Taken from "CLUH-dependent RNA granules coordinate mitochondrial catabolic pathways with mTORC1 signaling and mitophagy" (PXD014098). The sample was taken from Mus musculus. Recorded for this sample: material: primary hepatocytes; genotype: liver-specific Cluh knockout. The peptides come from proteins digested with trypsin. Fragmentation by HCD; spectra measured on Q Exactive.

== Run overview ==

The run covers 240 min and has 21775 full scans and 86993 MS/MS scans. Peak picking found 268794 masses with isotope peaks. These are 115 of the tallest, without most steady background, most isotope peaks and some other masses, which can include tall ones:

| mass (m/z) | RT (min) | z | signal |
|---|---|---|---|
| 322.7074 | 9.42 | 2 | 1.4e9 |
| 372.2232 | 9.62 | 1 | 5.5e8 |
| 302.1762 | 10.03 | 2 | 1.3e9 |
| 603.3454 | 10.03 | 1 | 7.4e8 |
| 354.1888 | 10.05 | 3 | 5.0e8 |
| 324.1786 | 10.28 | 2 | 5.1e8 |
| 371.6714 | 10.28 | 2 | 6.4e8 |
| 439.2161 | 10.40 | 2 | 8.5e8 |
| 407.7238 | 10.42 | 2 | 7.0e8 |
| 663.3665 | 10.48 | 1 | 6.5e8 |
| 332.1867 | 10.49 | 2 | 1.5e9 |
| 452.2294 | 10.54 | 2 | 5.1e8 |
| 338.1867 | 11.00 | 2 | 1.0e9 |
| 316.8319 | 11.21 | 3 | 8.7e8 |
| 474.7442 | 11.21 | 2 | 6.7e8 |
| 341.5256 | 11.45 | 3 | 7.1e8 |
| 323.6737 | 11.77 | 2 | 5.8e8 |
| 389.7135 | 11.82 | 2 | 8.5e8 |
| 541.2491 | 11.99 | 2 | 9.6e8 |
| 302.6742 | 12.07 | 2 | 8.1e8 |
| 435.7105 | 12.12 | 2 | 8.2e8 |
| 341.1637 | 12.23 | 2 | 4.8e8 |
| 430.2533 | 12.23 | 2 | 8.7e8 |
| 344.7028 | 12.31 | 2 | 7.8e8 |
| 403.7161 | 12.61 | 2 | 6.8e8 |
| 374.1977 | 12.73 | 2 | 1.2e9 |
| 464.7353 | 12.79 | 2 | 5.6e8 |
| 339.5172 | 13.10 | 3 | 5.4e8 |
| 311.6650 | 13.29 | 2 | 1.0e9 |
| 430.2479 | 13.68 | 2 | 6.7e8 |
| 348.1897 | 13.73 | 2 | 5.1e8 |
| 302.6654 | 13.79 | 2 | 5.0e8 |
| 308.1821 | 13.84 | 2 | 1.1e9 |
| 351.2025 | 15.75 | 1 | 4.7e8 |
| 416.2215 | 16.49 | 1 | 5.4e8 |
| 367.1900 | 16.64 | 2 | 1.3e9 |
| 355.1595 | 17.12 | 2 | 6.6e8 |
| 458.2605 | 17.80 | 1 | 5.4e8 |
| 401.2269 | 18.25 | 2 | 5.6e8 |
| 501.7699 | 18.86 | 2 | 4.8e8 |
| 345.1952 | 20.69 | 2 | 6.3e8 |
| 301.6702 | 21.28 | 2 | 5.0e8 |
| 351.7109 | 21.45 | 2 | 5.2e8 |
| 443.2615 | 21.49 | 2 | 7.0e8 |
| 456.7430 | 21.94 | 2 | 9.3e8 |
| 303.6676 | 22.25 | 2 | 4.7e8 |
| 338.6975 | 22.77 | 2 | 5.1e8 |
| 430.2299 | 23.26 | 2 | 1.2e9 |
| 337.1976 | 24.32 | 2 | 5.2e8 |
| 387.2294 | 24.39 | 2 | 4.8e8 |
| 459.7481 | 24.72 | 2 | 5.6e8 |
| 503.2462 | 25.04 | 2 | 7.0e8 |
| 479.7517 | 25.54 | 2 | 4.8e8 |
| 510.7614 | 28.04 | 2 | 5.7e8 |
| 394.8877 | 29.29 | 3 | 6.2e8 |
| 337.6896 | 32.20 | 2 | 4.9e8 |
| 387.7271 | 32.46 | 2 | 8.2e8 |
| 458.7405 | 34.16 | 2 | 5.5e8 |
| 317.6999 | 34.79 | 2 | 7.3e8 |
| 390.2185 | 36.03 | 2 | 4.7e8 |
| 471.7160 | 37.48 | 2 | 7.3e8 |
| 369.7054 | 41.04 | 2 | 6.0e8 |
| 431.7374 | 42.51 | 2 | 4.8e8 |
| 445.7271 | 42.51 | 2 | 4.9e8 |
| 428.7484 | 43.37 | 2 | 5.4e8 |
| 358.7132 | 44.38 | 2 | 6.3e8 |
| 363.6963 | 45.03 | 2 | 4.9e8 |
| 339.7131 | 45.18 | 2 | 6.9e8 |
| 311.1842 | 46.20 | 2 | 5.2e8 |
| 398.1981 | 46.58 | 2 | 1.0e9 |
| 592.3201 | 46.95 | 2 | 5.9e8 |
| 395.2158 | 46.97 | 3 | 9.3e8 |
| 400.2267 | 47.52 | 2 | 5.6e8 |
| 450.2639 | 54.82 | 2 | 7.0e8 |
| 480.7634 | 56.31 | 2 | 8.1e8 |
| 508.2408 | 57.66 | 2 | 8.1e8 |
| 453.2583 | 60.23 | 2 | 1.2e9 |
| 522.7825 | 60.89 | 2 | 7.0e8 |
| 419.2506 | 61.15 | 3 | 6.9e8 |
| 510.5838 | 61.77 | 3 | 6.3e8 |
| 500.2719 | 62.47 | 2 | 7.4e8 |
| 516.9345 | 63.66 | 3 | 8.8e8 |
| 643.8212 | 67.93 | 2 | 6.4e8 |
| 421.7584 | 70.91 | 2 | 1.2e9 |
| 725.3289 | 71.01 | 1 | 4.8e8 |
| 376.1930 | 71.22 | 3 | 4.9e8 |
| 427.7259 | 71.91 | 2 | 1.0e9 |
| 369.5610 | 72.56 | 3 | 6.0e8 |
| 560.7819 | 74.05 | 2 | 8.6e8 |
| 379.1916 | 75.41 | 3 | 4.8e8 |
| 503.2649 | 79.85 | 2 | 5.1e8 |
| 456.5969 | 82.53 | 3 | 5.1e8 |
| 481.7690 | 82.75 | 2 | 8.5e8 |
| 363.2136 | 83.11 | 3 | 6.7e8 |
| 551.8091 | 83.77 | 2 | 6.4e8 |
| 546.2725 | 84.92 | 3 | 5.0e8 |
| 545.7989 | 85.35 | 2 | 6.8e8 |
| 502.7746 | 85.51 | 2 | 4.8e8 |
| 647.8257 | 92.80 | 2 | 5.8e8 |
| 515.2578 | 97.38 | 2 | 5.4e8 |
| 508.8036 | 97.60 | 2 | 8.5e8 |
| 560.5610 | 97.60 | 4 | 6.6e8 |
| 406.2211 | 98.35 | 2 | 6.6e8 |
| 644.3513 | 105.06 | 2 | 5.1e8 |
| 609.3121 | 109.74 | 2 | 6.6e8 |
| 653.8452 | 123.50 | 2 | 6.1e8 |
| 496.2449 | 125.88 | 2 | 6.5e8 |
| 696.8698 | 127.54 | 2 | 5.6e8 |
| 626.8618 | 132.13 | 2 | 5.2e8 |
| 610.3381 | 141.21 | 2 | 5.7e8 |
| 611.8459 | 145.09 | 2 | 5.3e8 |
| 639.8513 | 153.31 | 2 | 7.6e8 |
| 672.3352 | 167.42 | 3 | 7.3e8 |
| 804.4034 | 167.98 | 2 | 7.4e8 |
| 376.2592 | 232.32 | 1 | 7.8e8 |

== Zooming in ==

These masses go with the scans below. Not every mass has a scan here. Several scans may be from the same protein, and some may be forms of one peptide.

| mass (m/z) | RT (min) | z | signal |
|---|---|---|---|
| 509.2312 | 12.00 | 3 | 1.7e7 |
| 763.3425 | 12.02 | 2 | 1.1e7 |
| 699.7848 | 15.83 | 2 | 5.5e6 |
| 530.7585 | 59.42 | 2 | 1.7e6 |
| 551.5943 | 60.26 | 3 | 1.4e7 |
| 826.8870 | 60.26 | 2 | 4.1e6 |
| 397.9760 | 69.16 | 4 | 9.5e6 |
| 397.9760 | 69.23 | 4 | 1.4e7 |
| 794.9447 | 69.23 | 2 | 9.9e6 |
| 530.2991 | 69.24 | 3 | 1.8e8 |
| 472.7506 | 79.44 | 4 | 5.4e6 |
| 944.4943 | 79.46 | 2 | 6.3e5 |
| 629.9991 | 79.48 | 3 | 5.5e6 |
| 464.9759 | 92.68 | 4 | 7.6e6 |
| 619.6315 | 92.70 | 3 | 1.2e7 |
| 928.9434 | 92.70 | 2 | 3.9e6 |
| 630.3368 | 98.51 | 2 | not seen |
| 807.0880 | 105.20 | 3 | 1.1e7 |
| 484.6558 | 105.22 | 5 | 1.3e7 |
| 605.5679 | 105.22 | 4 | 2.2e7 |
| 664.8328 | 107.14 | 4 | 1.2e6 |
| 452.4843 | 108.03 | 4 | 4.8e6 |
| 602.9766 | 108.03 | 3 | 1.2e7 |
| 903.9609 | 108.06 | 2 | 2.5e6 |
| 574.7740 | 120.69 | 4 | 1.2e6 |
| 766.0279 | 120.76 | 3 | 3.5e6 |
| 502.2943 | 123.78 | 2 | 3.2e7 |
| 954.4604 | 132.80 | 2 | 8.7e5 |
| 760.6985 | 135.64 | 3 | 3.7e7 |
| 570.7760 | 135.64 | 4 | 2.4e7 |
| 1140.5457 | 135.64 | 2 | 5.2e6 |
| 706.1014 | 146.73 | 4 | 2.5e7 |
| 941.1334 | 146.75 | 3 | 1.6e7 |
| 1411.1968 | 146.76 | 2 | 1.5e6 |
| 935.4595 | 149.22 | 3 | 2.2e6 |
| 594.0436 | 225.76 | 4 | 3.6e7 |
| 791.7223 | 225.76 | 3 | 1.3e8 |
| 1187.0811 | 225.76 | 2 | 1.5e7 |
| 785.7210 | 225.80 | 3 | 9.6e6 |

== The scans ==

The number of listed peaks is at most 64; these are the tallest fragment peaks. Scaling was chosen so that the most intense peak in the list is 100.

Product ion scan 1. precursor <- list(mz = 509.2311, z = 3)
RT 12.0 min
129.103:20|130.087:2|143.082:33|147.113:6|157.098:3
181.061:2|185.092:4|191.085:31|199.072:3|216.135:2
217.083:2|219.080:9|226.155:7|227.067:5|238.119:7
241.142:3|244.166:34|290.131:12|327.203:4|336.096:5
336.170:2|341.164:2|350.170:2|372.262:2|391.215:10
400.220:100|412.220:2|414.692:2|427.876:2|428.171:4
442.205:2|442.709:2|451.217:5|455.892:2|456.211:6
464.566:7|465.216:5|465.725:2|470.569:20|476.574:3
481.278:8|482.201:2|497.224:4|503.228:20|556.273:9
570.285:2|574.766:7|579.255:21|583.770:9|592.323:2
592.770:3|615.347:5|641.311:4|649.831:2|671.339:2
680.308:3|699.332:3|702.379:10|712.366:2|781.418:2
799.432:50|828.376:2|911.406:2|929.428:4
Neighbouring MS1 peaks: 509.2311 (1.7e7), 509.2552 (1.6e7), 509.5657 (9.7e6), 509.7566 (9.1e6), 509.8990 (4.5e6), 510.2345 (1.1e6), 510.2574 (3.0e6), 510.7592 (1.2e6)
Possible peptides:
1. EDSKKEETPGT[Phospho]PK [0.98]
From: Translocation protein SEC62 (Sec62, Q8BU14)
Fragment assignments: 129.103 (y(1)-H2O), 130.087 (y(1)-NH3), 147.113 (y(1)), 217.083 (a(2)), 226.155 (y(2)-H2O), 227.067 (b(2)-H2O), 241.142 (y(5)-H3PO4^2), 244.166 (y(2)), 290.131 (y(5)^2), 327.203 (y(3)-H3PO4), 336.096 (PGT[Phospho] internal), 350.170 (b(6)-H2O^2), 414.692 (b(7)-H2O^2), 427.876 (y(11)^3), 465.216 (b(8)-H2O^2), 476.574 (precursor-H3PO4^3), 481.278 (y(5)-H3PO4), 482.201 (y(4)), 503.228 (precursor-H2O^3), 570.285 (b(5)-H2O), 579.255 (y(5)), 592.323 (y(11)-H3PO4^2), 641.311 (y(11)^2), 649.831 (y(12)-H3PO4^2), 680.308 (y(6)), 699.332 (b(6)-H2O), 828.376 (b(7)-H2O), 929.428 (b(8)-H2O)

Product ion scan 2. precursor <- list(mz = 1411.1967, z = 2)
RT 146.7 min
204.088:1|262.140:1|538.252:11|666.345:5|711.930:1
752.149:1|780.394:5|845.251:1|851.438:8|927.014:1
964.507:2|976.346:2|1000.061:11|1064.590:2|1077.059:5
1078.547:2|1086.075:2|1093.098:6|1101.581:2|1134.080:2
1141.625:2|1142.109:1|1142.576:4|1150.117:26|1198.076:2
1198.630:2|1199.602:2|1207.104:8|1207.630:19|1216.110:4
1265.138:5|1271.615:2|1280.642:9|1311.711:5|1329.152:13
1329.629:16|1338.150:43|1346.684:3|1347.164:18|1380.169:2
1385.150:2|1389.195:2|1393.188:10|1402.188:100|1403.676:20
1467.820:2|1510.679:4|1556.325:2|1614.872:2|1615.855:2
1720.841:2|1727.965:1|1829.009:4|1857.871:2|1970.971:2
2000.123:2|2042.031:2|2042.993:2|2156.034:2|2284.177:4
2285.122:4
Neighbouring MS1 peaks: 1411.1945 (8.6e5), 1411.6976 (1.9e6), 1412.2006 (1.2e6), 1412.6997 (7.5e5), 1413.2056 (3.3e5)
Possible peptides:
1. EYDDNGEGITIFRPLHLANKFEDK [0.99]
From: Protein disulfide-isomerase A3 (Pdia3, P27773)
Fragment assignments: 262.140 (y(2)), 538.252 (y(4)), 666.345 (y(5)), 780.394 (y(6)), 851.438 (y(7)), 964.507 (y(8)), 976.346 (b(9)-NH3), 1000.061 (y(17)^2), 1064.590 (y(18)^2), 1093.098 (y(19)^2), 1101.581 (y(9)), 1134.080 (b(20)-NH3^2), 1142.576 (b(20)^2), 1150.117 (y(20)^2), 1198.630 (y(21)-H2O^2), 1207.104 (b(21)-H2O^2), 1207.630 (y(21)^2), 1216.110 (b(21)^2), 1265.138 (y(22)^2), 1271.615 (b(22)-H2O^2), 1280.642 (b(22)^2), 1311.711 (y(11)), 1329.152 (b(23)-H2O^2), 1329.629 (b(23)-NH3^2), 1338.150 (b(23)^2), 1346.684 (y(23)^2), 1402.188 (precursor-H2O^2), 1467.820 (y(12)), 1510.679 (b(13)), 1614.872 (y(13)), 1720.841 (b(15)), 1727.965 (y(14)), 1829.009 (y(15)), 1857.871 (b(16)), 1970.971 (b(17)), 2042.031 (b(18)), 2156.034 (b(19)), 2284.177 (b(20))

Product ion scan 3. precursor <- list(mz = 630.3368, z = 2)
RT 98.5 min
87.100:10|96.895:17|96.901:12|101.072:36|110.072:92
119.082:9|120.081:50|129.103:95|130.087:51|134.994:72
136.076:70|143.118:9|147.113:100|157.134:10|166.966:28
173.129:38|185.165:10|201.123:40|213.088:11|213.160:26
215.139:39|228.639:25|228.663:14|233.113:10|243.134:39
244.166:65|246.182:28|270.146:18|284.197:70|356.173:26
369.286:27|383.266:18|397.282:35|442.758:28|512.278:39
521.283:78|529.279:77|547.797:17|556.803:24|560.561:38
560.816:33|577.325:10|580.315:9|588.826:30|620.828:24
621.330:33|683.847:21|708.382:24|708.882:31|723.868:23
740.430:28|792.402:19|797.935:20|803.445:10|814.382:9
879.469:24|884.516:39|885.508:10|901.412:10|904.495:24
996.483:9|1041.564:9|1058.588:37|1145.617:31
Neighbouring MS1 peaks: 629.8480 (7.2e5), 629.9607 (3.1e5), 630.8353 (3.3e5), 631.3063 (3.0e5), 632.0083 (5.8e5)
Possible peptides:
1. FAHTN[Deamidated]IESLVK [0.90]
From: Protein disulfide-isomerase A3 (Pdia3, P27773)
Fragment assignments: 110.072 (H immonium), 120.081 (F immonium), 129.103 (y(1)-H2O), 130.087 (y(1)-NH3), 147.113 (y(1)), 246.182 (y(2)), 356.173 (b(3)), 512.278 (y(9)-H2O^2), 521.283 (y(9)^2), 547.797 (y(10)-H2O^2), 556.803 (y(10)^2), 621.330 (precursor-H2O^2), 803.445 (y(7)), 814.382 (b(7)), 901.412 (b(8)), 904.495 (y(8)), 996.483 (b(9)-H2O), 1041.564 (y(9))

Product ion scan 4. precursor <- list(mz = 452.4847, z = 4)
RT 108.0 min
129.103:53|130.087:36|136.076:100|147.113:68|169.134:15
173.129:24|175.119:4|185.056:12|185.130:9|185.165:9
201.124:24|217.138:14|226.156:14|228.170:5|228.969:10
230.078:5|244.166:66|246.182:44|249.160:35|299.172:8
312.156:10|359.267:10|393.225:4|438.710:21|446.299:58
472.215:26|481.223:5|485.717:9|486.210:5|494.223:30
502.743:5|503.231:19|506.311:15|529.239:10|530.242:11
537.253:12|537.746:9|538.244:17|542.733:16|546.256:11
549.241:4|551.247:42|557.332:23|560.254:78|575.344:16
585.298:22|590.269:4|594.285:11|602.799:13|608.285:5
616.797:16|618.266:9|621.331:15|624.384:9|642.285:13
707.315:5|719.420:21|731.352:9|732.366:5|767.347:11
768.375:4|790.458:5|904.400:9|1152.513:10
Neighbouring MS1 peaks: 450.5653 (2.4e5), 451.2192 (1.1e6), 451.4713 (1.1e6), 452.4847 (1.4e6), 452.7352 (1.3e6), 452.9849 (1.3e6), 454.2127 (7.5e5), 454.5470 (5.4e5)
Possible peptides:
1. DNYRFAHTNIESLVK [0.99]
From: Protein disulfide-isomerase A3 (Pdia3, P27773)
Fragment assignments: 129.103 (y(1)-H2O), 130.087 (y(1)-NH3), 136.076 (Y immonium), 147.113 (y(1)), 173.129 (SL-CO internal), 201.124 (SL internal), 228.170 (y(2)-H2O), 230.078 (b(2)), 246.182 (y(2)), 359.267 (y(3)), 393.225 (y(7)-NH3^2), 446.299 (y(4)), 494.223 (b(8)-H2O^2), 503.231 (b(8)^2), 549.241 (b(4)), 551.247 (b(9)-H2O^2), 557.332 (y(5)-H2O), 560.254 (b(9)^2), 575.344 (y(5)), 608.285 (b(10)-NH3^2), 616.797 (b(10)^2), 621.331 (y(11)-NH3^2), 767.347 (b(6)), 904.400 (b(7))

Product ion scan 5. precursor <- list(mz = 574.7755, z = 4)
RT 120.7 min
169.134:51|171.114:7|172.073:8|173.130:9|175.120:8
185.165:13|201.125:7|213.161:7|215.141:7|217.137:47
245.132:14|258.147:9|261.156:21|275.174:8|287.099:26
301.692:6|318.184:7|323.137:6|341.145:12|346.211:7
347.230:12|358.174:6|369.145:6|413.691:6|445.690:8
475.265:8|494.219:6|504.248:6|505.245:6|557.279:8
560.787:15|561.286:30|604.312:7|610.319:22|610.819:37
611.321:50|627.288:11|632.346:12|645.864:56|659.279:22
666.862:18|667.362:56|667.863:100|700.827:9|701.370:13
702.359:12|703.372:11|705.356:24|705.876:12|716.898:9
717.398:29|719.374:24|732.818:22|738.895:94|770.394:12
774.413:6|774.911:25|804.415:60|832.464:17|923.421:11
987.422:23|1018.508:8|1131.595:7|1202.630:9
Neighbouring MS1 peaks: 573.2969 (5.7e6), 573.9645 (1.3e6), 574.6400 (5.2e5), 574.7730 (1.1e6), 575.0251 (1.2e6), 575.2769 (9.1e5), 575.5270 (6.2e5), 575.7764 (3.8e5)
Possible peptides:
1. KFIQDSIFGLC[Carbamidomethyl]PHM[Oxidation]TEDNK [0.90]
From: Protein disulfide-isomerase A3 (Pdia3, P27773)
Fragment assignments: 261.156 (y(2)), 358.174 (y(3)-H2O), 413.691 (y(7)-CH4SO^2), 445.690 (y(7)^2), 494.219 (y(8)^2), 627.288 (y(11)-CH4SO^2), 632.346 (b(5)), 659.279 (y(11)^2), 701.370 (b(6)-H2O), 702.359 (b(6)-NH3), 719.374 (b(6)), 732.818 (y(12)^2), 832.464 (b(7)), 923.421 (y(8)-CH4SO), 987.422 (y(8))

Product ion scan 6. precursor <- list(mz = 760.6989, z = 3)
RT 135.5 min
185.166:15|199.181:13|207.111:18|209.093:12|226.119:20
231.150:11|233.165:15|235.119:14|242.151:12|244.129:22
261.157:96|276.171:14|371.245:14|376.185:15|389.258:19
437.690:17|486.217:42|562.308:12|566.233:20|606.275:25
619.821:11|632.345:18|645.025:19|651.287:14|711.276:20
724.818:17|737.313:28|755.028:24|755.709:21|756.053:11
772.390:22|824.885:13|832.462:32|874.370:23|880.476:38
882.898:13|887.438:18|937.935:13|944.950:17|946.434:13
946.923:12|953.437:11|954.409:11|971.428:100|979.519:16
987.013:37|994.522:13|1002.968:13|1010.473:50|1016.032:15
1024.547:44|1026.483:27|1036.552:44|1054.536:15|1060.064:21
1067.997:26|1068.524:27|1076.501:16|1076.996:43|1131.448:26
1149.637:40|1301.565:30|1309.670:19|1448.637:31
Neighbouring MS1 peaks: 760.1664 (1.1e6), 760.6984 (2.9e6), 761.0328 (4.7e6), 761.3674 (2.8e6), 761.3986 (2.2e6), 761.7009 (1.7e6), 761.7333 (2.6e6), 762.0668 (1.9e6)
Relative to scan 5, this peptide measures about 16.00 Da lighter. Recurring here: that scan's b(5), b(7) and y(2). Moved by the same mass, divided by the ion's charge: scan 5's y(7)^2 to 437.690, y(8) to 971.428, y(8)^2 to 486.217, y(11)^2 to 651.287, y(12)^2 to 724.818.
Possible peptides:
1. KFIQDSIFGLC[Carbamidomethyl]PHMTEDNK [0.99]
From: Protein disulfide-isomerase A3 (Pdia3, P27773)
Fragment assignments: 235.119 (PH internal), 242.151 (IQ internal), 244.129 (y(2)-NH3), 261.157 (y(2)), 276.171 (b(2)), 371.245 (b(3)-H2O), 376.185 (y(3)), 389.258 (b(3)), 437.690 (y(7)^2), 486.217 (y(8)^2), 566.233 (y(9)^2), 606.275 (y(5)), 632.345 (b(5)), 651.287 (y(11)^2), 711.276 (PHMTED internal), 724.818 (y(12)^2), 737.313 (y(6)), 755.028 (precursor-NH3^3), 772.390 (b(13)^2), 824.885 (y(14)^2), 832.462 (b(7)), 874.370 (y(7)), 946.434 (y(16)^2), 954.409 (y(8)-NH3), 971.428 (y(8)), 979.519 (b(8)), 1002.968 (y(17)^2), 1010.473 (b(17)^2), 1036.552 (b(9)), 1067.997 (y(18)-NH3^2), 1076.501 (y(18)^2), 1131.448 (y(9)), 1149.637 (b(10)), 1301.565 (y(11)), 1309.670 (b(11)), 1448.637 (y(12))

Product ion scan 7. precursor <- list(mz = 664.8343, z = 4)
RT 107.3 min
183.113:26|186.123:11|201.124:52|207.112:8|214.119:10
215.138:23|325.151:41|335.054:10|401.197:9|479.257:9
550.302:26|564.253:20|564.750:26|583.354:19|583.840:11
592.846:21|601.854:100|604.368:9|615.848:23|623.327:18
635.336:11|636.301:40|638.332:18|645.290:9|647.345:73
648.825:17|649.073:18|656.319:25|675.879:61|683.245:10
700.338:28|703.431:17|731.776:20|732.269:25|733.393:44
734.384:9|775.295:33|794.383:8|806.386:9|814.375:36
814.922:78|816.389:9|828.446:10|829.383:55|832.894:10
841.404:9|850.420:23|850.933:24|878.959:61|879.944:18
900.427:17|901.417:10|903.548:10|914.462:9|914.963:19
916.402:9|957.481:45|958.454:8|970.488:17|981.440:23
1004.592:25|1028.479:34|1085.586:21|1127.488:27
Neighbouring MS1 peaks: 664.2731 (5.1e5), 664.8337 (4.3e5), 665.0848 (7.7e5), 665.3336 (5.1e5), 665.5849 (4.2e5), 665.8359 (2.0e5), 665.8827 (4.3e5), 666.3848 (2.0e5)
Possible peptides:
1. IFRD[Dehydrated]GEEAGAYDGPRTADGIVSHLK [0.30]
2. IFRDGE[Dehydrated]EAGAYDGPRTADGIVSHLK [0.10]
3. something else [0.60]
The peaks do not settle the modification site.
From: Protein disulfide-isomerase A3 (Pdia3, P27773), if the peptide is right
Fragment assignments under the best match: 583.354 (y(5)), 675.879 (y(13)^2), 700.338 (b(6)), 733.393 (y(14)^2), 814.922 (y(15)^2), 829.383 (b(7)), 878.959 (y(17)^2), 900.427 (b(8)), 914.462 (y(18)^2), 914.963 (y(18)^2+i), 970.488 (y(19)-NH3^2), 1028.479 (b(10))

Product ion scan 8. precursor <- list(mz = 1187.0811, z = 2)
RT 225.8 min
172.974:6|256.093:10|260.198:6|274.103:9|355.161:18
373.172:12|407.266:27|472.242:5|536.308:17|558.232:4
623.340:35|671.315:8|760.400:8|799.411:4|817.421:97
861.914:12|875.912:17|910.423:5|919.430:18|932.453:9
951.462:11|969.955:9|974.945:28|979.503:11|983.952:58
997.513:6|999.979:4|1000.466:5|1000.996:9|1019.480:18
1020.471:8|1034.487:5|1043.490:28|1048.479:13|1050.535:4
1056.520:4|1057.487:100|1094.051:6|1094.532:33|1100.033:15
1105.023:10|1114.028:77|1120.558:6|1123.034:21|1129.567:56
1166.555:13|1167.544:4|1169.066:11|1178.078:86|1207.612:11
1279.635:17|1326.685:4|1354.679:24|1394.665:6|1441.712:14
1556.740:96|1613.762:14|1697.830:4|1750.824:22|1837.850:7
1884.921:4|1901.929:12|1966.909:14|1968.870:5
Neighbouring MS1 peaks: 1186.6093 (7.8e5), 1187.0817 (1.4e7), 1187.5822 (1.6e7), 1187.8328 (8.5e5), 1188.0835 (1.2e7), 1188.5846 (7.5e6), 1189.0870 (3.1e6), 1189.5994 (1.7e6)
Possible peptides:
1. DASVVGFFRDLFSDGHSEFLK [0.99]
From: Protein disulfide-isomerase A3 (Pdia3, P27773)
Fragment assignments: 256.093 (b(3)-H2O), 260.198 (y(2)), 274.103 (b(3)), 355.161 (b(4)-H2O), 373.172 (b(4)), 407.266 (y(3)), 472.242 (b(5)), 536.308 (y(4)), 623.340 (y(5)), 760.400 (y(6)), 799.411 (y(7)-H2O), 817.421 (y(7)), 875.912 (b(16)^2), 910.423 (b(17)-H2O^2), 919.430 (b(17)^2), 932.453 (y(8)), 951.462 (y(16)^2), 974.945 (b(18)-H2O^2), 979.503 (b(9)), 983.952 (b(18)^2), 1000.996 (y(17)^2), 1019.480 (y(9)), 1048.479 (b(19)-H2O^2), 1050.535 (y(18)^2), 1057.487 (b(19)^2), 1094.051 (y(19)^2), 1094.532 (b(10)), 1105.023 (b(20)-H2O^2), 1114.028 (b(20)^2), 1120.558 (y(20)-H2O^2), 1129.567 (y(20)^2), 1166.555 (y(10)), 1178.078 (precursor-H2O^2), 1207.612 (b(11)), 1279.635 (y(11)), 1326.685 (a(12)), 1354.679 (b(12)), 1394.665 (y(12)), 1441.712 (b(13)), 1556.740 (b(14)), 1613.762 (b(15)), 1697.830 (y(14)), 1750.824 (b(16)), 1837.850 (b(17)), 1901.929 (y(16)), 1966.909 (b(18))

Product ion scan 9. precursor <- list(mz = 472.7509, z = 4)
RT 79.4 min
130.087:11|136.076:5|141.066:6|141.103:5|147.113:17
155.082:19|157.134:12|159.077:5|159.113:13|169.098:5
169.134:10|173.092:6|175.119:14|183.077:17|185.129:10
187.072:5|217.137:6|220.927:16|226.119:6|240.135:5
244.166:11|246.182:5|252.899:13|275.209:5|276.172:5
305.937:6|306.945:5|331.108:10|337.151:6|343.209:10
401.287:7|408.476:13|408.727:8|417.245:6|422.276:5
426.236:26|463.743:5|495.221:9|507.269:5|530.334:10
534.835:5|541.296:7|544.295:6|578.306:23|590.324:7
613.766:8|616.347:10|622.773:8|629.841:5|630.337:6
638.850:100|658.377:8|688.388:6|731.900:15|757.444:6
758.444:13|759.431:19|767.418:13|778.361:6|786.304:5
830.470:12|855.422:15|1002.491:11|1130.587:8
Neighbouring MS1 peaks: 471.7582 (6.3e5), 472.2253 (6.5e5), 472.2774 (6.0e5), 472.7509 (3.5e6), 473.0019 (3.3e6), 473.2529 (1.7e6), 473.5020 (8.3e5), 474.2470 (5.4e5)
Possible peptides:
1. Q[Deamidated]AGPASVPLRTEEEFKK [0.95]
From: Protein disulfide-isomerase A3 (Pdia3, P27773)
Fragment assignments: 130.087 (y(1)-NH3), 147.113 (y(1)), 173.092 (a(2)), 183.077 (b(2)-H2O), 226.119 (AGP internal), 275.209 (y(2)), 337.151 (b(4)-H2O), 408.476 (y(14)^4), 408.727 (y(14)^4+i), 422.276 (y(3)), 426.236 (y(10)^3), 495.221 (b(6)-H2O), 544.295 (y(14)^3), 590.324 (y(9)^2), 629.841 (y(10)-H2O^2), 630.337 (y(10)-NH3^2), 638.850 (y(10)^2), 688.388 (y(11)^2), 731.900 (y(12)^2), 767.418 (y(13)^2)

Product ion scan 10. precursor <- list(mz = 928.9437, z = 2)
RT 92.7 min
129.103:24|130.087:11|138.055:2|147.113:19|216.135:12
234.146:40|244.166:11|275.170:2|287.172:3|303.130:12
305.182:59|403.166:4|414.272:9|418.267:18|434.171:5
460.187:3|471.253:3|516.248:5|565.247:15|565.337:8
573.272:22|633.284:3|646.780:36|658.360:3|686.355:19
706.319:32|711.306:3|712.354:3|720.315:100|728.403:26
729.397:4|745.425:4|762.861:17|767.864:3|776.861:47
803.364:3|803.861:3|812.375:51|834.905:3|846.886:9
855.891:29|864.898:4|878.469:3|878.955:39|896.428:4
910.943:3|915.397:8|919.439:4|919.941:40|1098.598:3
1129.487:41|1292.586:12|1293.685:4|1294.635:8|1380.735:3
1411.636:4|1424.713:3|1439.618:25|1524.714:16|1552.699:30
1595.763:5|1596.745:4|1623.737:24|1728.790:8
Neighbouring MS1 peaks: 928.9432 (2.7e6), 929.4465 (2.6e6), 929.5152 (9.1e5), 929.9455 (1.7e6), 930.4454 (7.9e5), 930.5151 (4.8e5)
Possible peptides:
1. STNMMGHRVDYFIASK [0.99]
From: Translocation protein SEC62 (Sec62, Q8BU14)
Fragment assignments: 129.103 (y(1)-H2O), 130.087 (y(1)-NH3), 147.113 (y(1)), 216.135 (y(2)-H2O), 234.146 (y(2)), 287.172 (y(3)-H2O), 303.130 (b(3)), 305.182 (y(3)), 418.267 (y(4)), 434.171 (b(4)), 565.247 (b(10)^2), 565.337 (y(5)), 646.780 (b(11)^2), 711.306 (b(12)-H2O^2), 712.354 (y(12)^2), 720.315 (b(12)^2), 728.403 (y(6)), 776.861 (b(13)^2), 803.364 (b(14)-H2O^2), 803.861 (b(14)-NH3^2), 812.375 (b(14)^2), 834.905 (y(14)^2), 846.886 (b(15)-H2O^2), 855.891 (b(15)^2), 915.397 (b(8)), 919.941 (precursor-H2O^2), 1098.598 (y(9)), 1129.487 (b(10)), 1411.636 (a(12)), 1439.618 (b(12)), 1524.714 (a(13)), 1552.699 (b(13)), 1623.737 (b(14))

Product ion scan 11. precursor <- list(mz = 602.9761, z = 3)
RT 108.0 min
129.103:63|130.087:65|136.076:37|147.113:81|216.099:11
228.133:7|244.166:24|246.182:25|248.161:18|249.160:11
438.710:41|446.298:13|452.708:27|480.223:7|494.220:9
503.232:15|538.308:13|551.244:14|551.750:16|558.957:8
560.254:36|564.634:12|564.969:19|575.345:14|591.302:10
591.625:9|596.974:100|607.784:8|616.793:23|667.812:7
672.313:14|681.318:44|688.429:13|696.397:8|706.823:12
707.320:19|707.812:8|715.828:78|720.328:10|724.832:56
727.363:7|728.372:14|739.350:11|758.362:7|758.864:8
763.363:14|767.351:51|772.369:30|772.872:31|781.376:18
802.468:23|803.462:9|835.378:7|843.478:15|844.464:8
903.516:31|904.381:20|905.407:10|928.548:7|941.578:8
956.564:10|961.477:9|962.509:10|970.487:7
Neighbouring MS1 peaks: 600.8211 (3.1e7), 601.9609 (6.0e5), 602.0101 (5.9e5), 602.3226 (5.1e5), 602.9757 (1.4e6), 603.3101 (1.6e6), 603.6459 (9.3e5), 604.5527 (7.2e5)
Same neutral mass as scan 4, at another charge and at about the same time. Recurring here: scan 4's b(6), b(8)^2, b(9)^2, b(10)^2, y(1), y(2), y(4) and y(5).
Possible peptides:
1. DNYRFAHTNIESLVK [0.99]
From: Protein disulfide-isomerase A3 (Pdia3, P27773)
Fragment assignments: 129.103 (y(1)-H2O), 130.087 (y(1)-NH3), 136.076 (Y immonium), 147.113 (y(1)), 216.099 (TN internal), 228.133 (NI internal), 246.182 (y(2)), 446.298 (y(4)), 452.708 (b(7)^2), 503.232 (b(8)^2), 551.244 (b(9)-H2O^2), 551.750 (b(9)-H2O^2+i), 560.254 (b(9)^2), 564.634 (y(14)^3), 564.969 (y(14)^3+i), 575.345 (y(5)), 596.974 (precursor-H2O^3), 616.793 (b(10)^2), 672.313 (b(11)-H2O^2), 681.318 (b(11)^2), 688.429 (y(6)), 715.828 (b(12)-H2O^2), 724.832 (b(12)^2), 739.350 (a(6)), 767.351 (b(6)), 772.369 (b(13)-H2O^2), 772.872 (b(13)-H2O^2+i), 781.376 (b(13)^2), 802.468 (y(7)), 903.516 (y(8))

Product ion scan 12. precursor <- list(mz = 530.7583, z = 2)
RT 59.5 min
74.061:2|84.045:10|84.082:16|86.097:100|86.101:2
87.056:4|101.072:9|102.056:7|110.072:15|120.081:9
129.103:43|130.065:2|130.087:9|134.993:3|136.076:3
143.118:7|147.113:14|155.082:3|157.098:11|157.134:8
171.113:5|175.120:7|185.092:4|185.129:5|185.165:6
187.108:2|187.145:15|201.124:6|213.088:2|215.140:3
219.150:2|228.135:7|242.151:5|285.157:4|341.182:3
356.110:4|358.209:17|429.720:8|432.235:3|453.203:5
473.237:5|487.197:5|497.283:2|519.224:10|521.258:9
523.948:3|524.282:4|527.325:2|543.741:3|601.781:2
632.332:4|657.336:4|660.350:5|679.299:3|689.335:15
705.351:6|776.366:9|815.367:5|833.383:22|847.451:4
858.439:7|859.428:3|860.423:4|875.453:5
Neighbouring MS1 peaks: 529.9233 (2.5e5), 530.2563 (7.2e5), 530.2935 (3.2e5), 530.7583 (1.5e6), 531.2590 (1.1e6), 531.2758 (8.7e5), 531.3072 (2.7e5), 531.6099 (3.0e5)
Possible peptides: no reliable match

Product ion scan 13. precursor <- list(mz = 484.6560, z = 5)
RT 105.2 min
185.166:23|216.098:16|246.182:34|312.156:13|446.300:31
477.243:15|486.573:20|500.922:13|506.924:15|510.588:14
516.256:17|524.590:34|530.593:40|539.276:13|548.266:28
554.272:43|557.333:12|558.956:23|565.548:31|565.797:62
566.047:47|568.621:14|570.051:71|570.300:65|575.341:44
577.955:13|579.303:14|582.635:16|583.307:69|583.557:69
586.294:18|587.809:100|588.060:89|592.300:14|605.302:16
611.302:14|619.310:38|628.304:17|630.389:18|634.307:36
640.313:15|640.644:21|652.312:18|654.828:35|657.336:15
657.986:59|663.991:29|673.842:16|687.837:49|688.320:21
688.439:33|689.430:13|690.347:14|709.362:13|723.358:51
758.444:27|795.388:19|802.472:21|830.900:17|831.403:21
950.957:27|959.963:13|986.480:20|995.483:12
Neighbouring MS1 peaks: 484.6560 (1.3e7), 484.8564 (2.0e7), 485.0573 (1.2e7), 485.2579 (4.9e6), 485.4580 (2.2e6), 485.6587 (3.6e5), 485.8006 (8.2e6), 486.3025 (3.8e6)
Against scan 4, this peptide measures about 612.33 Da heavier. Shared peaks include scan 4's y(2), y(4) and y(5).
Possible peptides:
1. AASNLRDNYRFAHTNIESLVK [0.90]
From: Protein disulfide-isomerase A3 (Pdia3, P27773)
Fragment assignments: 246.182 (y(2)), 446.300 (y(4)), 557.333 (y(5)-H2O), 575.341 (y(5)), 577.955 (b(15)^3), 654.828 (b(11)^2), 690.347 (b(12)^2), 802.472 (y(7))

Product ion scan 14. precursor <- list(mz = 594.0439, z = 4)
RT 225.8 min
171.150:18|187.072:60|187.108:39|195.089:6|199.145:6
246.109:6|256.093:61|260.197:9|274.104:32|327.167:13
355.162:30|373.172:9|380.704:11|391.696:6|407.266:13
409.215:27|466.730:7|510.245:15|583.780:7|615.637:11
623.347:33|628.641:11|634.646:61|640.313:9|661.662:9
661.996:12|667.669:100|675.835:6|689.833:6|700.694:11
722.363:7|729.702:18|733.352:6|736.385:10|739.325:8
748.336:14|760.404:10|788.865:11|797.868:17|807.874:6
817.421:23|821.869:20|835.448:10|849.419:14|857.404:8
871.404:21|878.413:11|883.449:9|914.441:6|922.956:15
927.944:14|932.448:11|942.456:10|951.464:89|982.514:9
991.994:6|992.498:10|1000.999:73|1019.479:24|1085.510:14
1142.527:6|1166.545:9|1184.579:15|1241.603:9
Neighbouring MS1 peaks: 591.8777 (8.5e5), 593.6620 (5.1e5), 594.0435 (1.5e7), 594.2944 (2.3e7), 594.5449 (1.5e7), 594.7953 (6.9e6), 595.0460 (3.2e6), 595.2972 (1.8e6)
The same neutral mass as scan 8, at another charge and at about the same time. Recurring here: that scan's y(5), y(6), y(7), y(8), y(9), y(10), y(16)^2 and y(17)^2.
Possible peptides:
1. DASVVGFFRDLFSDGHSEFLK [0.99]
From: Protein disulfide-isomerase A3 (Pdia3, P27773)
Fragment assignments: 171.150 (VV-CO internal), 187.072 (b(2)), 187.108 (SV internal), 195.089 (GH internal), 199.145 (VV internal), 246.109 (a(3)), 256.093 (b(3)-H2O), 260.197 (y(2)), 274.104 (b(3)), 355.162 (b(4)-H2O), 373.172 (b(4)), 380.704 (y(6)^2), 407.266 (y(3)), 409.215 (y(7)^2), 466.730 (y(8)^2), 510.245 (y(9)^2), 583.780 (y(10)^2), 615.637 (y(15)^3), 623.347 (y(5)), 634.646 (y(16)^3), 667.669 (y(17)^3), 700.694 (y(18)^3), 729.702 (y(19)^3), 760.404 (y(6)), 817.421 (y(7)), 849.419 (y(14)^2), 914.441 (y(8)-H2O), 922.956 (y(15)^2), 932.448 (y(8)), 942.456 (y(16)-H2O^2), 951.464 (y(16)^2), 991.994 (y(17)-H2O^2), 992.498 (y(17)-H2O^2+i), 1000.999 (y(17)^2), 1019.479 (y(9)), 1166.545 (y(10))

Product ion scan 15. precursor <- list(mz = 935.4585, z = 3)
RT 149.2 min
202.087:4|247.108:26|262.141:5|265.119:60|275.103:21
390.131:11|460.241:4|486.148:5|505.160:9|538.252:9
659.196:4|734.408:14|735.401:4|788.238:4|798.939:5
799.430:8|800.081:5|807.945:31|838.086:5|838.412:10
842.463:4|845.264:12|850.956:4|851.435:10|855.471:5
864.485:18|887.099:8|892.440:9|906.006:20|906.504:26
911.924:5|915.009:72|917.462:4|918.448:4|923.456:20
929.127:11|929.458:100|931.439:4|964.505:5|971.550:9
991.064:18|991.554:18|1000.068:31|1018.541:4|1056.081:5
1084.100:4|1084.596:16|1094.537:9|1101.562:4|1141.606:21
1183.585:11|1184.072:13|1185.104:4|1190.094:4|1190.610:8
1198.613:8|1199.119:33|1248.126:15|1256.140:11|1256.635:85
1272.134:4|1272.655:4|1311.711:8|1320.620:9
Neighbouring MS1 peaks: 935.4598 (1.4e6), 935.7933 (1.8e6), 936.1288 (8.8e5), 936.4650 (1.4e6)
Compared with scan 2, this peptide measures about 17.03 Da lighter. Shared peaks include scan 2's y(2), y(4), y(7), y(8), y(9), y(11) and y(17)^2. Moved by the same mass, divided by the ion's charge: scan 2's b(22)^2 to 1272.134, y(20)^2 to 1141.606, y(21)^2 to 1199.119, y(22)^2 to 1256.635.
Possible peptides:
1. EYDDN[Ammonia-loss]GEGITIFRPLHLANKFEDK [0.55]
2. something else [0.45]
From: Protein disulfide-isomerase A3 (Pdia3, P27773), if the peptide is right
Fragment assignments: 262.141 (y(2)), 265.119 (a(2)), 275.103 (b(2)-H2O), 390.131 (b(3)-H2O), 505.160 (b(4)-H2O), 538.252 (y(4)), 659.196 (b(6)-H2O), 734.408 (y(12)^2), 788.238 (b(7)-H2O), 798.939 (y(13)-H2O^2), 799.430 (y(13)-NH3^2), 807.945 (y(13)^2), 838.086 (y(22)^3), 845.264 (b(8)-H2O), 851.435 (y(7)), 855.471 (y(14)-H2O^2), 864.485 (y(14)^2), 892.440 (y(23)^3), 906.006 (y(15)-H2O^2), 906.504 (y(15)-NH3^2), 911.924 (b(16)-H2O^2), 915.009 (y(15)^2), 929.458 (precursor-H2O^3), 964.505 (y(8)), 971.550 (y(16)^2), 991.064 (y(17)-H2O^2), 991.554 (y(17)-NH3^2), 1000.068 (y(17)^2), 1056.081 (y(18)-NH3^2), 1084.100 (y(19)-H2O^2), 1084.596 (y(19)-NH3^2), 1101.562 (y(9)), 1141.606 (y(20)^2), 1190.610 (y(21)-NH3^2), 1199.119 (y(21)^2), 1248.126 (y(22)-NH3^2), 1256.635 (y(22)^2), 1272.134 (b(22)^2), 1311.711 (y(11)), 1320.620 (b(23)-H2O^2)

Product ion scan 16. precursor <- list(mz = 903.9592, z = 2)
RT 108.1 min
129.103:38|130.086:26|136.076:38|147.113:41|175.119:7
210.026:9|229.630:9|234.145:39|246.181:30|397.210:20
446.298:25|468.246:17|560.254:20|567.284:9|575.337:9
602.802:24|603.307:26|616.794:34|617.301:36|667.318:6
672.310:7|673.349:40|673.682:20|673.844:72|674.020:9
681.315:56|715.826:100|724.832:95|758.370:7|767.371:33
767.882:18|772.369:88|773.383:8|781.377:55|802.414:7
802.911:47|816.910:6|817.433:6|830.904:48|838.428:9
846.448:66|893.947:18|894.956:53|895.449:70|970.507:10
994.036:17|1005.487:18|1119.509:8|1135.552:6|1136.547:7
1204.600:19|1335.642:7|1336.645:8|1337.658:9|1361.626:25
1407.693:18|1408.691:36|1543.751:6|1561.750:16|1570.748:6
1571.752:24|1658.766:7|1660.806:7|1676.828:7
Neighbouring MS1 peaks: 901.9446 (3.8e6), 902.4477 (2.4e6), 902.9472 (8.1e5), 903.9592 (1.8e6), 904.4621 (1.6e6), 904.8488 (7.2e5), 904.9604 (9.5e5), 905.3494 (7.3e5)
The same neutral mass as scan 11, in a different charge state and at about the same time. The peaks in common include scan 11's b(10)^2, b(11)^2, b(12)^2, b(13)^2, y(1), y(2), y(4) and y(5).
Possible peptides:
1. DNYRFAHTNIESLVK [0.98]
From: Protein disulfide-isomerase A3 (Pdia3, P27773)
Fragment assignments: 129.103 (y(1)-H2O), 130.086 (y(1)-NH3), 136.076 (Y immonium), 147.113 (y(1)), 246.181 (y(2)), 446.298 (y(4)), 560.254 (b(9)^2), 575.337 (y(5)), 616.794 (b(10)^2), 617.301 (b(10)^2+i), 672.310 (b(11)-H2O^2), 681.315 (b(11)^2), 715.826 (b(12)-H2O^2), 724.832 (b(12)^2), 772.369 (b(13)-H2O^2), 781.377 (b(13)^2), 830.904 (b(14)^2), 846.448 (y(14)^2), 894.956 (precursor-H2O^2), 895.449 (precursor-NH3^2), 1361.626 (b(11)), 1561.750 (b(13)), 1660.806 (b(14))

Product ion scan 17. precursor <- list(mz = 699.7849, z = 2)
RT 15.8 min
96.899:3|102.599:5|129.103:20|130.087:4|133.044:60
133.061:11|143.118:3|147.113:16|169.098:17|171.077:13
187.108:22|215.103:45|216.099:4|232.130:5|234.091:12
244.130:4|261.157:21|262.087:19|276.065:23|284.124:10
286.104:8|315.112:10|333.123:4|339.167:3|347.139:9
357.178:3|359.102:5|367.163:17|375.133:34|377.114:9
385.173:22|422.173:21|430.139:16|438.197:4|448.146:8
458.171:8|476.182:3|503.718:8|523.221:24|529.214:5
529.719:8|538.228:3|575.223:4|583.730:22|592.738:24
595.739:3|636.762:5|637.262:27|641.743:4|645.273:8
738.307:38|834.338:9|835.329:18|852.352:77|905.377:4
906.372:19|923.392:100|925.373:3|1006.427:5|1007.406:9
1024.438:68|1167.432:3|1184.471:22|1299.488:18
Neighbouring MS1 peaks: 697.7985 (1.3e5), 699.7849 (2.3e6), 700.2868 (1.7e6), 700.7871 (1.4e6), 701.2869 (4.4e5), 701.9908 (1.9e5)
Possible peptides:
1. VDC[Carbamidomethyl]TANTNTC[Carbamidomethyl]N[Deamidated]K [0.98]
From: Protein disulfide-isomerase A3 (Pdia3, P27773)
Fragment assignments: 129.103 (y(1)-H2O), 130.087 (y(1)-NH3), 133.044 (C(cam) immonium), 147.113 (y(1)), 187.108 (a(2)), 215.103 (b(2)), 216.099 (NT internal), 234.091 (C[Carbamidomethyl]T-CO internal), 244.130 (y(2)-H2O), 262.087 (C[Carbamidomethyl]T internal), 276.065 (DC[Carbamidomethyl] internal), 315.112 (C[Carbamidomethyl]TA-H2O internal), 333.123 (C[Carbamidomethyl]TA internal), 347.139 (a(3)), 359.102 (DC[Carbamidomethyl]T-H2O internal), 375.133 (b(3)), 377.114 (DC[Carbamidomethyl]T internal), 422.173 (y(3)), 458.171 (b(4)-H2O), 476.182 (b(4)), 503.718 (y(9)-H2O^2), 523.221 (y(4)), 529.214 (b(5)-H2O), 583.730 (y(10)-H2O^2), 592.738 (y(10)^2), 637.262 (y(5)), 641.743 (y(11)-NH3^2), 738.307 (y(6)), 834.338 (y(7)-H2O), 835.329 (y(7)-NH3), 852.352 (y(7)), 905.377 (y(8)-H2O), 906.372 (y(8)-NH3), 923.392 (y(8)), 1006.427 (y(9)-H2O), 1007.406 (y(9)-NH3), 1024.438 (y(9)), 1167.432 (y(10)-NH3), 1184.471 (y(10)), 1299.488 (y(11))

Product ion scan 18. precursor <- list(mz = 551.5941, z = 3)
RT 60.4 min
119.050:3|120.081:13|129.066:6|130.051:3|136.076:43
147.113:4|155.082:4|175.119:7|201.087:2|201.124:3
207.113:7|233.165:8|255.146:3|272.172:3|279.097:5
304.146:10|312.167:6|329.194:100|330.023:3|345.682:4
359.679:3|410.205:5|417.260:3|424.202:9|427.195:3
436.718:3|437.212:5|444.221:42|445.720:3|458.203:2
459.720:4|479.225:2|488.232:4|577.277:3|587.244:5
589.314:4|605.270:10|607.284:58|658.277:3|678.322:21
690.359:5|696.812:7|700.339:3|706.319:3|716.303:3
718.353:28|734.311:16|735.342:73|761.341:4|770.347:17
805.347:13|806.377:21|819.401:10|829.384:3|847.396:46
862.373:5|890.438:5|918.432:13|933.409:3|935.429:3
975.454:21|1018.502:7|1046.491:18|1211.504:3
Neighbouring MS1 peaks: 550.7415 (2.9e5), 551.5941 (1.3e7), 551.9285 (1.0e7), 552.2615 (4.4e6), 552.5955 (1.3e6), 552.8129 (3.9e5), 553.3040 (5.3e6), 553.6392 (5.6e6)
Possible peptides:
1. IFRDGEEAGAYDGPR [0.99]
From: Protein disulfide-isomerase A3 (Pdia3, P27773)
Fragment assignments: 120.081 (F immonium), 129.066 (AG internal), 136.076 (Y immonium), 155.082 (GP internal), 175.119 (y(1)), 201.087 (EA internal), 233.165 (a(2)), 255.146 (y(2)-NH3), 272.172 (y(2)), 279.097 (YD internal), 304.146 (y(5)^2), 312.167 (y(3)-NH3), 329.194 (y(3)), 359.679 (b(6)^2), 417.260 (b(3)), 424.202 (b(7)^2), 427.195 (y(4)-NH3), 444.221 (y(4)), 458.203 (RDGE internal), 459.720 (b(8)^2), 479.225 (b(9)-H2O^2), 488.232 (b(9)^2), 589.314 (b(5)), 607.284 (y(5)), 678.322 (y(6)), 690.359 (a(6)), 696.812 (y(13)^2), 700.339 (b(6)-H2O), 718.353 (b(6)), 735.342 (y(7)), 761.341 (y(14)-H2O^2), 770.347 (y(14)^2), 806.377 (y(8)), 819.401 (a(7)), 829.384 (b(7)-H2O), 847.396 (b(7)), 890.438 (a(8)), 918.432 (b(8)), 935.429 (y(9)), 975.454 (b(9)), 1018.502 (a(10)), 1046.491 (b(10))

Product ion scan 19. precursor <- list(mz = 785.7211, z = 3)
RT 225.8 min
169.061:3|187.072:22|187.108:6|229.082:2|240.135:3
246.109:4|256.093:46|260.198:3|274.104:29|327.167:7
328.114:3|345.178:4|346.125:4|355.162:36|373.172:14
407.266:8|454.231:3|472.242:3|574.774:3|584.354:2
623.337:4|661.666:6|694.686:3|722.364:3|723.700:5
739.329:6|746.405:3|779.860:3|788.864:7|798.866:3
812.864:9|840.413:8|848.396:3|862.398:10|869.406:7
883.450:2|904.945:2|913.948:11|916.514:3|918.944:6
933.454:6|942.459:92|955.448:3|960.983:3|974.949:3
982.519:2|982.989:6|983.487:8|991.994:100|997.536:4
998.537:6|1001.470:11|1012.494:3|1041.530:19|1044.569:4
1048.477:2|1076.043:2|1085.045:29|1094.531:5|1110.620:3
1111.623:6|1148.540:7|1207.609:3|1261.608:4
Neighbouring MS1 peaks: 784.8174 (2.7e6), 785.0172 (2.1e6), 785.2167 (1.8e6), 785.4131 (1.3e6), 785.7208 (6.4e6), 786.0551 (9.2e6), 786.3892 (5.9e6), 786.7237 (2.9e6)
Relative to scan 14, this peptide measures about 18.01 Da lighter. Shared peaks include scan 14's b(2), b(3), b(4), y(2), y(3) and y(5). Shifted by that mass, divided by the ion's charge: that scan's y(9) to 1001.470, y(10) to 1148.540, y(10)^2 to 574.774, y(14)^2 to 840.413, y(15)^2 to 913.948.
Possible peptides:
1. DASVVGFFRDLFSD[Dehydrated]GHSEFLK [0.60]
2. DASVVGFFRDLFS[Dehydrated]DGHSEFLK [0.25]
3. something else [0.15]
The peaks do not settle the modification site.
From: Protein disulfide-isomerase A3 (Pdia3, P27773)
Fragment assignments under the best match: 169.061 (b(2)-H2O), 187.072 (b(2)), 187.108 (SV internal), 246.109 (a(3)), 256.093 (b(3)-H2O), 260.198 (y(2)), 274.104 (b(3)), 345.178 (a(4)), 355.162 (b(4)-H2O), 373.172 (b(4)), 407.266 (y(3)), 454.231 (b(5)-H2O), 472.242 (b(5)), 574.774 (y(10)^2), 623.337 (y(5)), 694.686 (y(18)^3), 723.700 (y(19)^3), 840.413 (y(14)^2), 904.945 (y(15)-H2O^2), 913.948 (y(15)^2), 933.454 (y(16)-H2O^2), 942.459 (y(16)^2), 974.949 (b(18)^2), 982.989 (y(17)-H2O^2), 983.487 (y(17)-NH3^2), 991.994 (y(17)^2), 1001.470 (y(9)), 1041.530 (y(18)^2), 1048.477 (b(19)^2), 1076.043 (y(19)-H2O^2), 1085.045 (y(19)^2), 1094.531 (b(10)), 1148.540 (y(10)), 1207.609 (b(11))

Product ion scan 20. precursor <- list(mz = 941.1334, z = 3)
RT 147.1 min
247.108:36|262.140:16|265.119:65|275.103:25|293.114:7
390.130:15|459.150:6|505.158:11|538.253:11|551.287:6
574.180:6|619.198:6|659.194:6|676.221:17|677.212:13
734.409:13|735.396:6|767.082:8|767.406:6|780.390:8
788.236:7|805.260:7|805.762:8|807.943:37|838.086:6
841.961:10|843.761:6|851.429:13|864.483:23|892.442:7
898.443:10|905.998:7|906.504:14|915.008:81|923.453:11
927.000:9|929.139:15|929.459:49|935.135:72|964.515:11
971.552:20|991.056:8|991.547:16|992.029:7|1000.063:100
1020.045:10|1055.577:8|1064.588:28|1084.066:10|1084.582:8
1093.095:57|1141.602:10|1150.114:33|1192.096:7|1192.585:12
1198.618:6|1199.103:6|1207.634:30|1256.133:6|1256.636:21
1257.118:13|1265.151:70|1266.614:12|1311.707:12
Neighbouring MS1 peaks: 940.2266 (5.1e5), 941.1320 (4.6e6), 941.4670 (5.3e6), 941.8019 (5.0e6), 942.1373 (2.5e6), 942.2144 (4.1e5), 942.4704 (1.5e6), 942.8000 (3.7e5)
The same neutral mass as scan 2, at another charge and at about the same time. The peaks in common include scan 2's y(8), y(11), y(17)^2, y(18)^2, y(19)^2, y(20)^2, y(21)^2 and y(22)^2.
Possible peptides:
1. EYDDNGEGITIFRPLHLANKFEDK [0.99]
From: Protein disulfide-isomerase A3 (Pdia3, P27773)
Fragment assignments: 262.140 (y(2)), 265.119 (a(2)), 275.103 (b(2)-H2O), 293.114 (b(2)), 390.130 (b(3)-H2O), 505.158 (b(4)-H2O), 538.253 (y(4)), 551.287 (y(9)^2), 619.198 (b(5)-H2O), 676.221 (b(6)-H2O), 677.212 (b(6)-NH3), 734.409 (y(12)^2), 780.390 (y(6)), 805.260 (b(7)-H2O), 807.943 (y(13)^2), 843.761 (y(22)^3), 851.429 (y(7)), 864.483 (y(14)^2), 905.998 (y(15)-H2O^2), 906.504 (y(15)-NH3^2), 915.008 (y(15)^2), 935.135 (precursor-H2O^3), 964.515 (y(8)), 971.552 (y(16)^2), 991.056 (y(17)-H2O^2), 991.547 (y(17)-NH3^2), 1000.063 (y(17)^2), 1055.577 (y(18)-H2O^2), 1064.588 (y(18)^2), 1084.582 (y(19)-NH3^2), 1093.095 (y(19)^2), 1141.602 (y(20)-NH3^2), 1150.114 (y(20)^2), 1198.618 (y(21)-H2O^2), 1199.103 (y(21)-NH3^2), 1207.634 (y(21)^2), 1256.133 (y(22)-H2O^2), 1256.636 (y(22)-NH3^2), 1265.151 (y(22)^2), 1311.707 (y(11))

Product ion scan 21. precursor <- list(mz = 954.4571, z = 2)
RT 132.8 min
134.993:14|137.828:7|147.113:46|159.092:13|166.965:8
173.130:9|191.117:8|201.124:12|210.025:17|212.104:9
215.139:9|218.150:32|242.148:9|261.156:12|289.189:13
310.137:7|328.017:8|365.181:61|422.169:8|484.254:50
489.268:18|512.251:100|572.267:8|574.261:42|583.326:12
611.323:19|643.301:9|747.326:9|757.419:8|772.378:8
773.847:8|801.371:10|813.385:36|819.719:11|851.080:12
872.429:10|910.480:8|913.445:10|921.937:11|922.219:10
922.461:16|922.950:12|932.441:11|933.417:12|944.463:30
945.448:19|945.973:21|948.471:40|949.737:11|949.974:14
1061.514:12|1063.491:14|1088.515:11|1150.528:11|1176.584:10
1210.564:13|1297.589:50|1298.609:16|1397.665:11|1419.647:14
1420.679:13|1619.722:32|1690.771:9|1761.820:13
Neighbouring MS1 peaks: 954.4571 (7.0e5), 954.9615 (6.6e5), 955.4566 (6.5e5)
Possible peptides:
1. [Gln->pyro-Glu]-QPVGFVSFDSRSEAEAAK [0.99]
From: RNA-binding protein with multiple splicing (Rbpms, Q9WVB0)
Fragment assignments: 147.113 (y(1)), 201.124 (y(2)-NH3), 218.150 (y(2)), 289.189 (y(3)), 365.181 (b(4)), 484.254 (a(5)), 489.268 (y(5)), 512.251 (b(5)), 583.326 (a(6)), 611.323 (b(6)), 772.378 (y(14)^2), 801.371 (b(15)-H2O^2), 945.448 (precursor-H2O^2), 948.471 (y(9)), 1063.491 (y(10)), 1210.564 (y(11)), 1297.589 (y(12)), 1419.647 (b(13)), 1619.722 (b(15)), 1690.771 (b(16)), 1761.820 (b(17))

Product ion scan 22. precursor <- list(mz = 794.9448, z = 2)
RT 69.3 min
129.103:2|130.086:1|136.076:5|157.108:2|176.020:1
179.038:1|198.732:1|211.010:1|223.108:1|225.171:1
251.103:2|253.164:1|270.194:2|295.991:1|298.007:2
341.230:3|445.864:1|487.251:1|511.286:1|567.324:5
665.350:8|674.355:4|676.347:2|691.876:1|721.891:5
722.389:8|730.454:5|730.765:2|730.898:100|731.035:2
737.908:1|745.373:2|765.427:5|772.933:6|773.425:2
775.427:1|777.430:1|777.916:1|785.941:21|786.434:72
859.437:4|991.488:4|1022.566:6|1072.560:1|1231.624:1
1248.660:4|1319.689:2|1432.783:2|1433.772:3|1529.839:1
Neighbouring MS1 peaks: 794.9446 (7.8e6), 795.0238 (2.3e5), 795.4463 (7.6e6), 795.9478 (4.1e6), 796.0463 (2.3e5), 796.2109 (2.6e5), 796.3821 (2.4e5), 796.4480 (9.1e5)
Possible peptides:
1. RLAPEYEAAATRLK [0.99]
From: Protein disulfide-isomerase A3 (Pdia3, P27773)
Fragment assignments: 129.103 (y(1)-H2O), 130.086 (y(1)-NH3), 136.076 (Y immonium), 253.164 (b(2)-NH3), 270.194 (b(2)), 341.230 (b(3)), 567.324 (b(5)), 665.350 (b(12)^2), 721.891 (b(13)^2), 722.389 (b(13)^2+i), 730.454 (y(7)), 785.941 (precursor-H2O^2), 786.434 (precursor-NH3^2), 859.437 (b(7)), 1022.566 (y(9)), 1072.560 (b(10)), 1231.624 (y(11)-NH3), 1248.660 (y(11)), 1319.689 (y(12)), 1432.783 (y(13))

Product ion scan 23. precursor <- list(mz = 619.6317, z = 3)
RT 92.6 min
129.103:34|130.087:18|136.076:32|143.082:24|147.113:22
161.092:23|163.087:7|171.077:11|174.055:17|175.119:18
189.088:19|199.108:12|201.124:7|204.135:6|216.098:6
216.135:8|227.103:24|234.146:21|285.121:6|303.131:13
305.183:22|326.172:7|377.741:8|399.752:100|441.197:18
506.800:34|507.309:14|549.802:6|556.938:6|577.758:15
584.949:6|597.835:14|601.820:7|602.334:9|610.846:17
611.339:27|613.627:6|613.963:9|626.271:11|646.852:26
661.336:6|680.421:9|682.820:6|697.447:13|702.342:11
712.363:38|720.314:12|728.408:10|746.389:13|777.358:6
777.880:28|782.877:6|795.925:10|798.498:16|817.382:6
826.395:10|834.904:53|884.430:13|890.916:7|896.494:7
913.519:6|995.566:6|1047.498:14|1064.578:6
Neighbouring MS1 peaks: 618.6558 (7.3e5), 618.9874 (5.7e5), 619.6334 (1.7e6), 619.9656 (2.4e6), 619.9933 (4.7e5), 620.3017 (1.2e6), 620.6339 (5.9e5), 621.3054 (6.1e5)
The same neutral mass as scan 10, in a different charge state and at about the same time. Recurring here: scan 10's b(3), b(12)^2, y(1), y(2), y(3), y(12)^2 and y(14)^2.
Possible peptides:
1. STNMMGHRVDYFIASK [0.99]
From: Translocation protein SEC62 (Sec62, Q8BU14)
Fragment assignments: 129.103 (y(1)-H2O), 130.087 (y(1)-NH3), 136.076 (Y immonium), 147.113 (y(1)), 161.092 (a(2)), 171.077 (b(2)-H2O), 189.088 (b(2)), 201.124 (y(4)-NH3^2), 216.135 (y(2)-H2O), 234.146 (y(2)), 285.121 (b(3)-H2O), 303.131 (b(3)), 305.183 (y(3)), 549.802 (y(9)^2), 556.938 (y(14)^3), 613.627 (precursor-H2O^3), 613.963 (precursor-NH3^3), 712.363 (y(12)^2), 720.314 (b(12)^2), 777.880 (y(13)^2), 826.395 (y(7)-NH3), 834.904 (y(14)^2)

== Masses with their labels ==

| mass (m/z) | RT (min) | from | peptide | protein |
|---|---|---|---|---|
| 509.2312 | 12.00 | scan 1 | EDSKKEETPGT[Phospho]PK | Sec62 |
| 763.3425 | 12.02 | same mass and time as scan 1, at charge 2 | EDSKKEETPGT[Phospho]PK | Sec62 |
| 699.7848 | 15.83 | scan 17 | VDC[Carbamidomethyl]TANTNTC[Carbamidomethyl]N[Deamidated]K | Pdia3 |
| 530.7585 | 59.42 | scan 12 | no label | - |
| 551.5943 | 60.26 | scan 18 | IFRDGEEAGAYDGPR | Pdia3 |
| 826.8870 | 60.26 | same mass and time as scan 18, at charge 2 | IFRDGEEAGAYDGPR | Pdia3 |
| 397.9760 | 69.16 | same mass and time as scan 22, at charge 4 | RLAPEYEAAATRLK | Pdia3 |
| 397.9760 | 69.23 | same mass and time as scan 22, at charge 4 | RLAPEYEAAATRLK | Pdia3 |
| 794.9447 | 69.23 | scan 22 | RLAPEYEAAATRLK | Pdia3 |
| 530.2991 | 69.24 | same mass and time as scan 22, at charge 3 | RLAPEYEAAATRLK | Pdia3 |
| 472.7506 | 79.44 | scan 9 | Q[Deamidated]AGPASVPLRTEEEFKK | Pdia3 |
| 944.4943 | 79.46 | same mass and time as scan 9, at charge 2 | Q[Deamidated]AGPASVPLRTEEEFKK | Pdia3 |
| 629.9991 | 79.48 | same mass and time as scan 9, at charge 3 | Q[Deamidated]AGPASVPLRTEEEFKK | Pdia3 |
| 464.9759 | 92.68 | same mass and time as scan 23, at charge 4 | STNMMGHRVDYFIASK | Sec62 |
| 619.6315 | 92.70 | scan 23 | STNMMGHRVDYFIASK | Sec62 |
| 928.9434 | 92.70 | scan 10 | STNMMGHRVDYFIASK | Sec62 |
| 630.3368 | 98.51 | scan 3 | FAHTN[Deamidated]IESLVK | Pdia3 |
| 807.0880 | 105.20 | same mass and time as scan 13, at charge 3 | AASNLRDNYRFAHTNIESLVK | Pdia3 |
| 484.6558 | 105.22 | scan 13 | AASNLRDNYRFAHTNIESLVK | Pdia3 |
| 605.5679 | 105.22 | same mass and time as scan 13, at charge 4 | AASNLRDNYRFAHTNIESLVK | Pdia3 |
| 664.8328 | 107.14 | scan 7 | IFRD[Dehydrated]GEEAGAYDGPRTADGIVSHLK (only a guess) | Pdia3, if the peptide is right |
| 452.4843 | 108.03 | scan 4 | DNYRFAHTNIESLVK | Pdia3 |
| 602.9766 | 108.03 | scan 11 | DNYRFAHTNIESLVK | Pdia3 |
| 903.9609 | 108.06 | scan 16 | DNYRFAHTNIESLVK | Pdia3 |
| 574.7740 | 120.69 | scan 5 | KFIQDSIFGLC[Carbamidomethyl]PHM[Oxidation]TEDNK | Pdia3 |
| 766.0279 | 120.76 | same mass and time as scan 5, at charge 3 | KFIQDSIFGLC[Carbamidomethyl]PHM[Oxidation]TEDNK | Pdia3 |
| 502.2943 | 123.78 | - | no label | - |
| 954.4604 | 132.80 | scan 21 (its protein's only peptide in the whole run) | [Gln->pyro-Glu]-QPVGFVSFDSRSEAEAAK | Rbpms (rests on one peptide) |
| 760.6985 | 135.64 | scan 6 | KFIQDSIFGLC[Carbamidomethyl]PHMTEDNK | Pdia3 |
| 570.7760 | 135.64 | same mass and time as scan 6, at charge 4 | KFIQDSIFGLC[Carbamidomethyl]PHMTEDNK | Pdia3 |
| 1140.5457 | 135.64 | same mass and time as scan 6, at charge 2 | KFIQDSIFGLC[Carbamidomethyl]PHMTEDNK | Pdia3 |
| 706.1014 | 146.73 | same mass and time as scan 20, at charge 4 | EYDDNGEGITIFRPLHLANKFEDK | Pdia3 |
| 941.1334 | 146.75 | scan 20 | EYDDNGEGITIFRPLHLANKFEDK | Pdia3 |
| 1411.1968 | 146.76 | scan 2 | EYDDNGEGITIFRPLHLANKFEDK | Pdia3 |
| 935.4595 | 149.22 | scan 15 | EYDDN[Ammonia-loss]GEGITIFRPLHLANKFEDK (uncertain) | Pdia3, if the peptide is right |
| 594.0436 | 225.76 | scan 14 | DASVVGFFRDLFSDGHSEFLK | Pdia3 |
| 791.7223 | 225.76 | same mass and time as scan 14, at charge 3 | DASVVGFFRDLFSDGHSEFLK | Pdia3 |
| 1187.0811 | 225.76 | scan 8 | DASVVGFFRDLFSDGHSEFLK | Pdia3 |
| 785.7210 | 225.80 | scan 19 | DASVVGFFRDLFSD[Dehydrated]GHSEFLK (site uncertain) | Pdia3 |

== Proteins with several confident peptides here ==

- Scans 1, 10 and 23: 2 peptides of Translocation protein SEC62 (Sec62, Q8BU14). These scans cover residues 36-51 and 148-160 of its 398 residues.
- Scans 2, 3, 4, 5, 6, 8, 9, 11, 13, 14, 16, 17, 18, 19, 20 and 22: 10 peptides of Protein disulfide-isomerase A3 (Pdia3, P27773). These scans cover residues 62-75, 83-94, 105-119, 131-147, 153-218 and 234-252 of its 505 residues. Scans 7 and 15 may belong here too.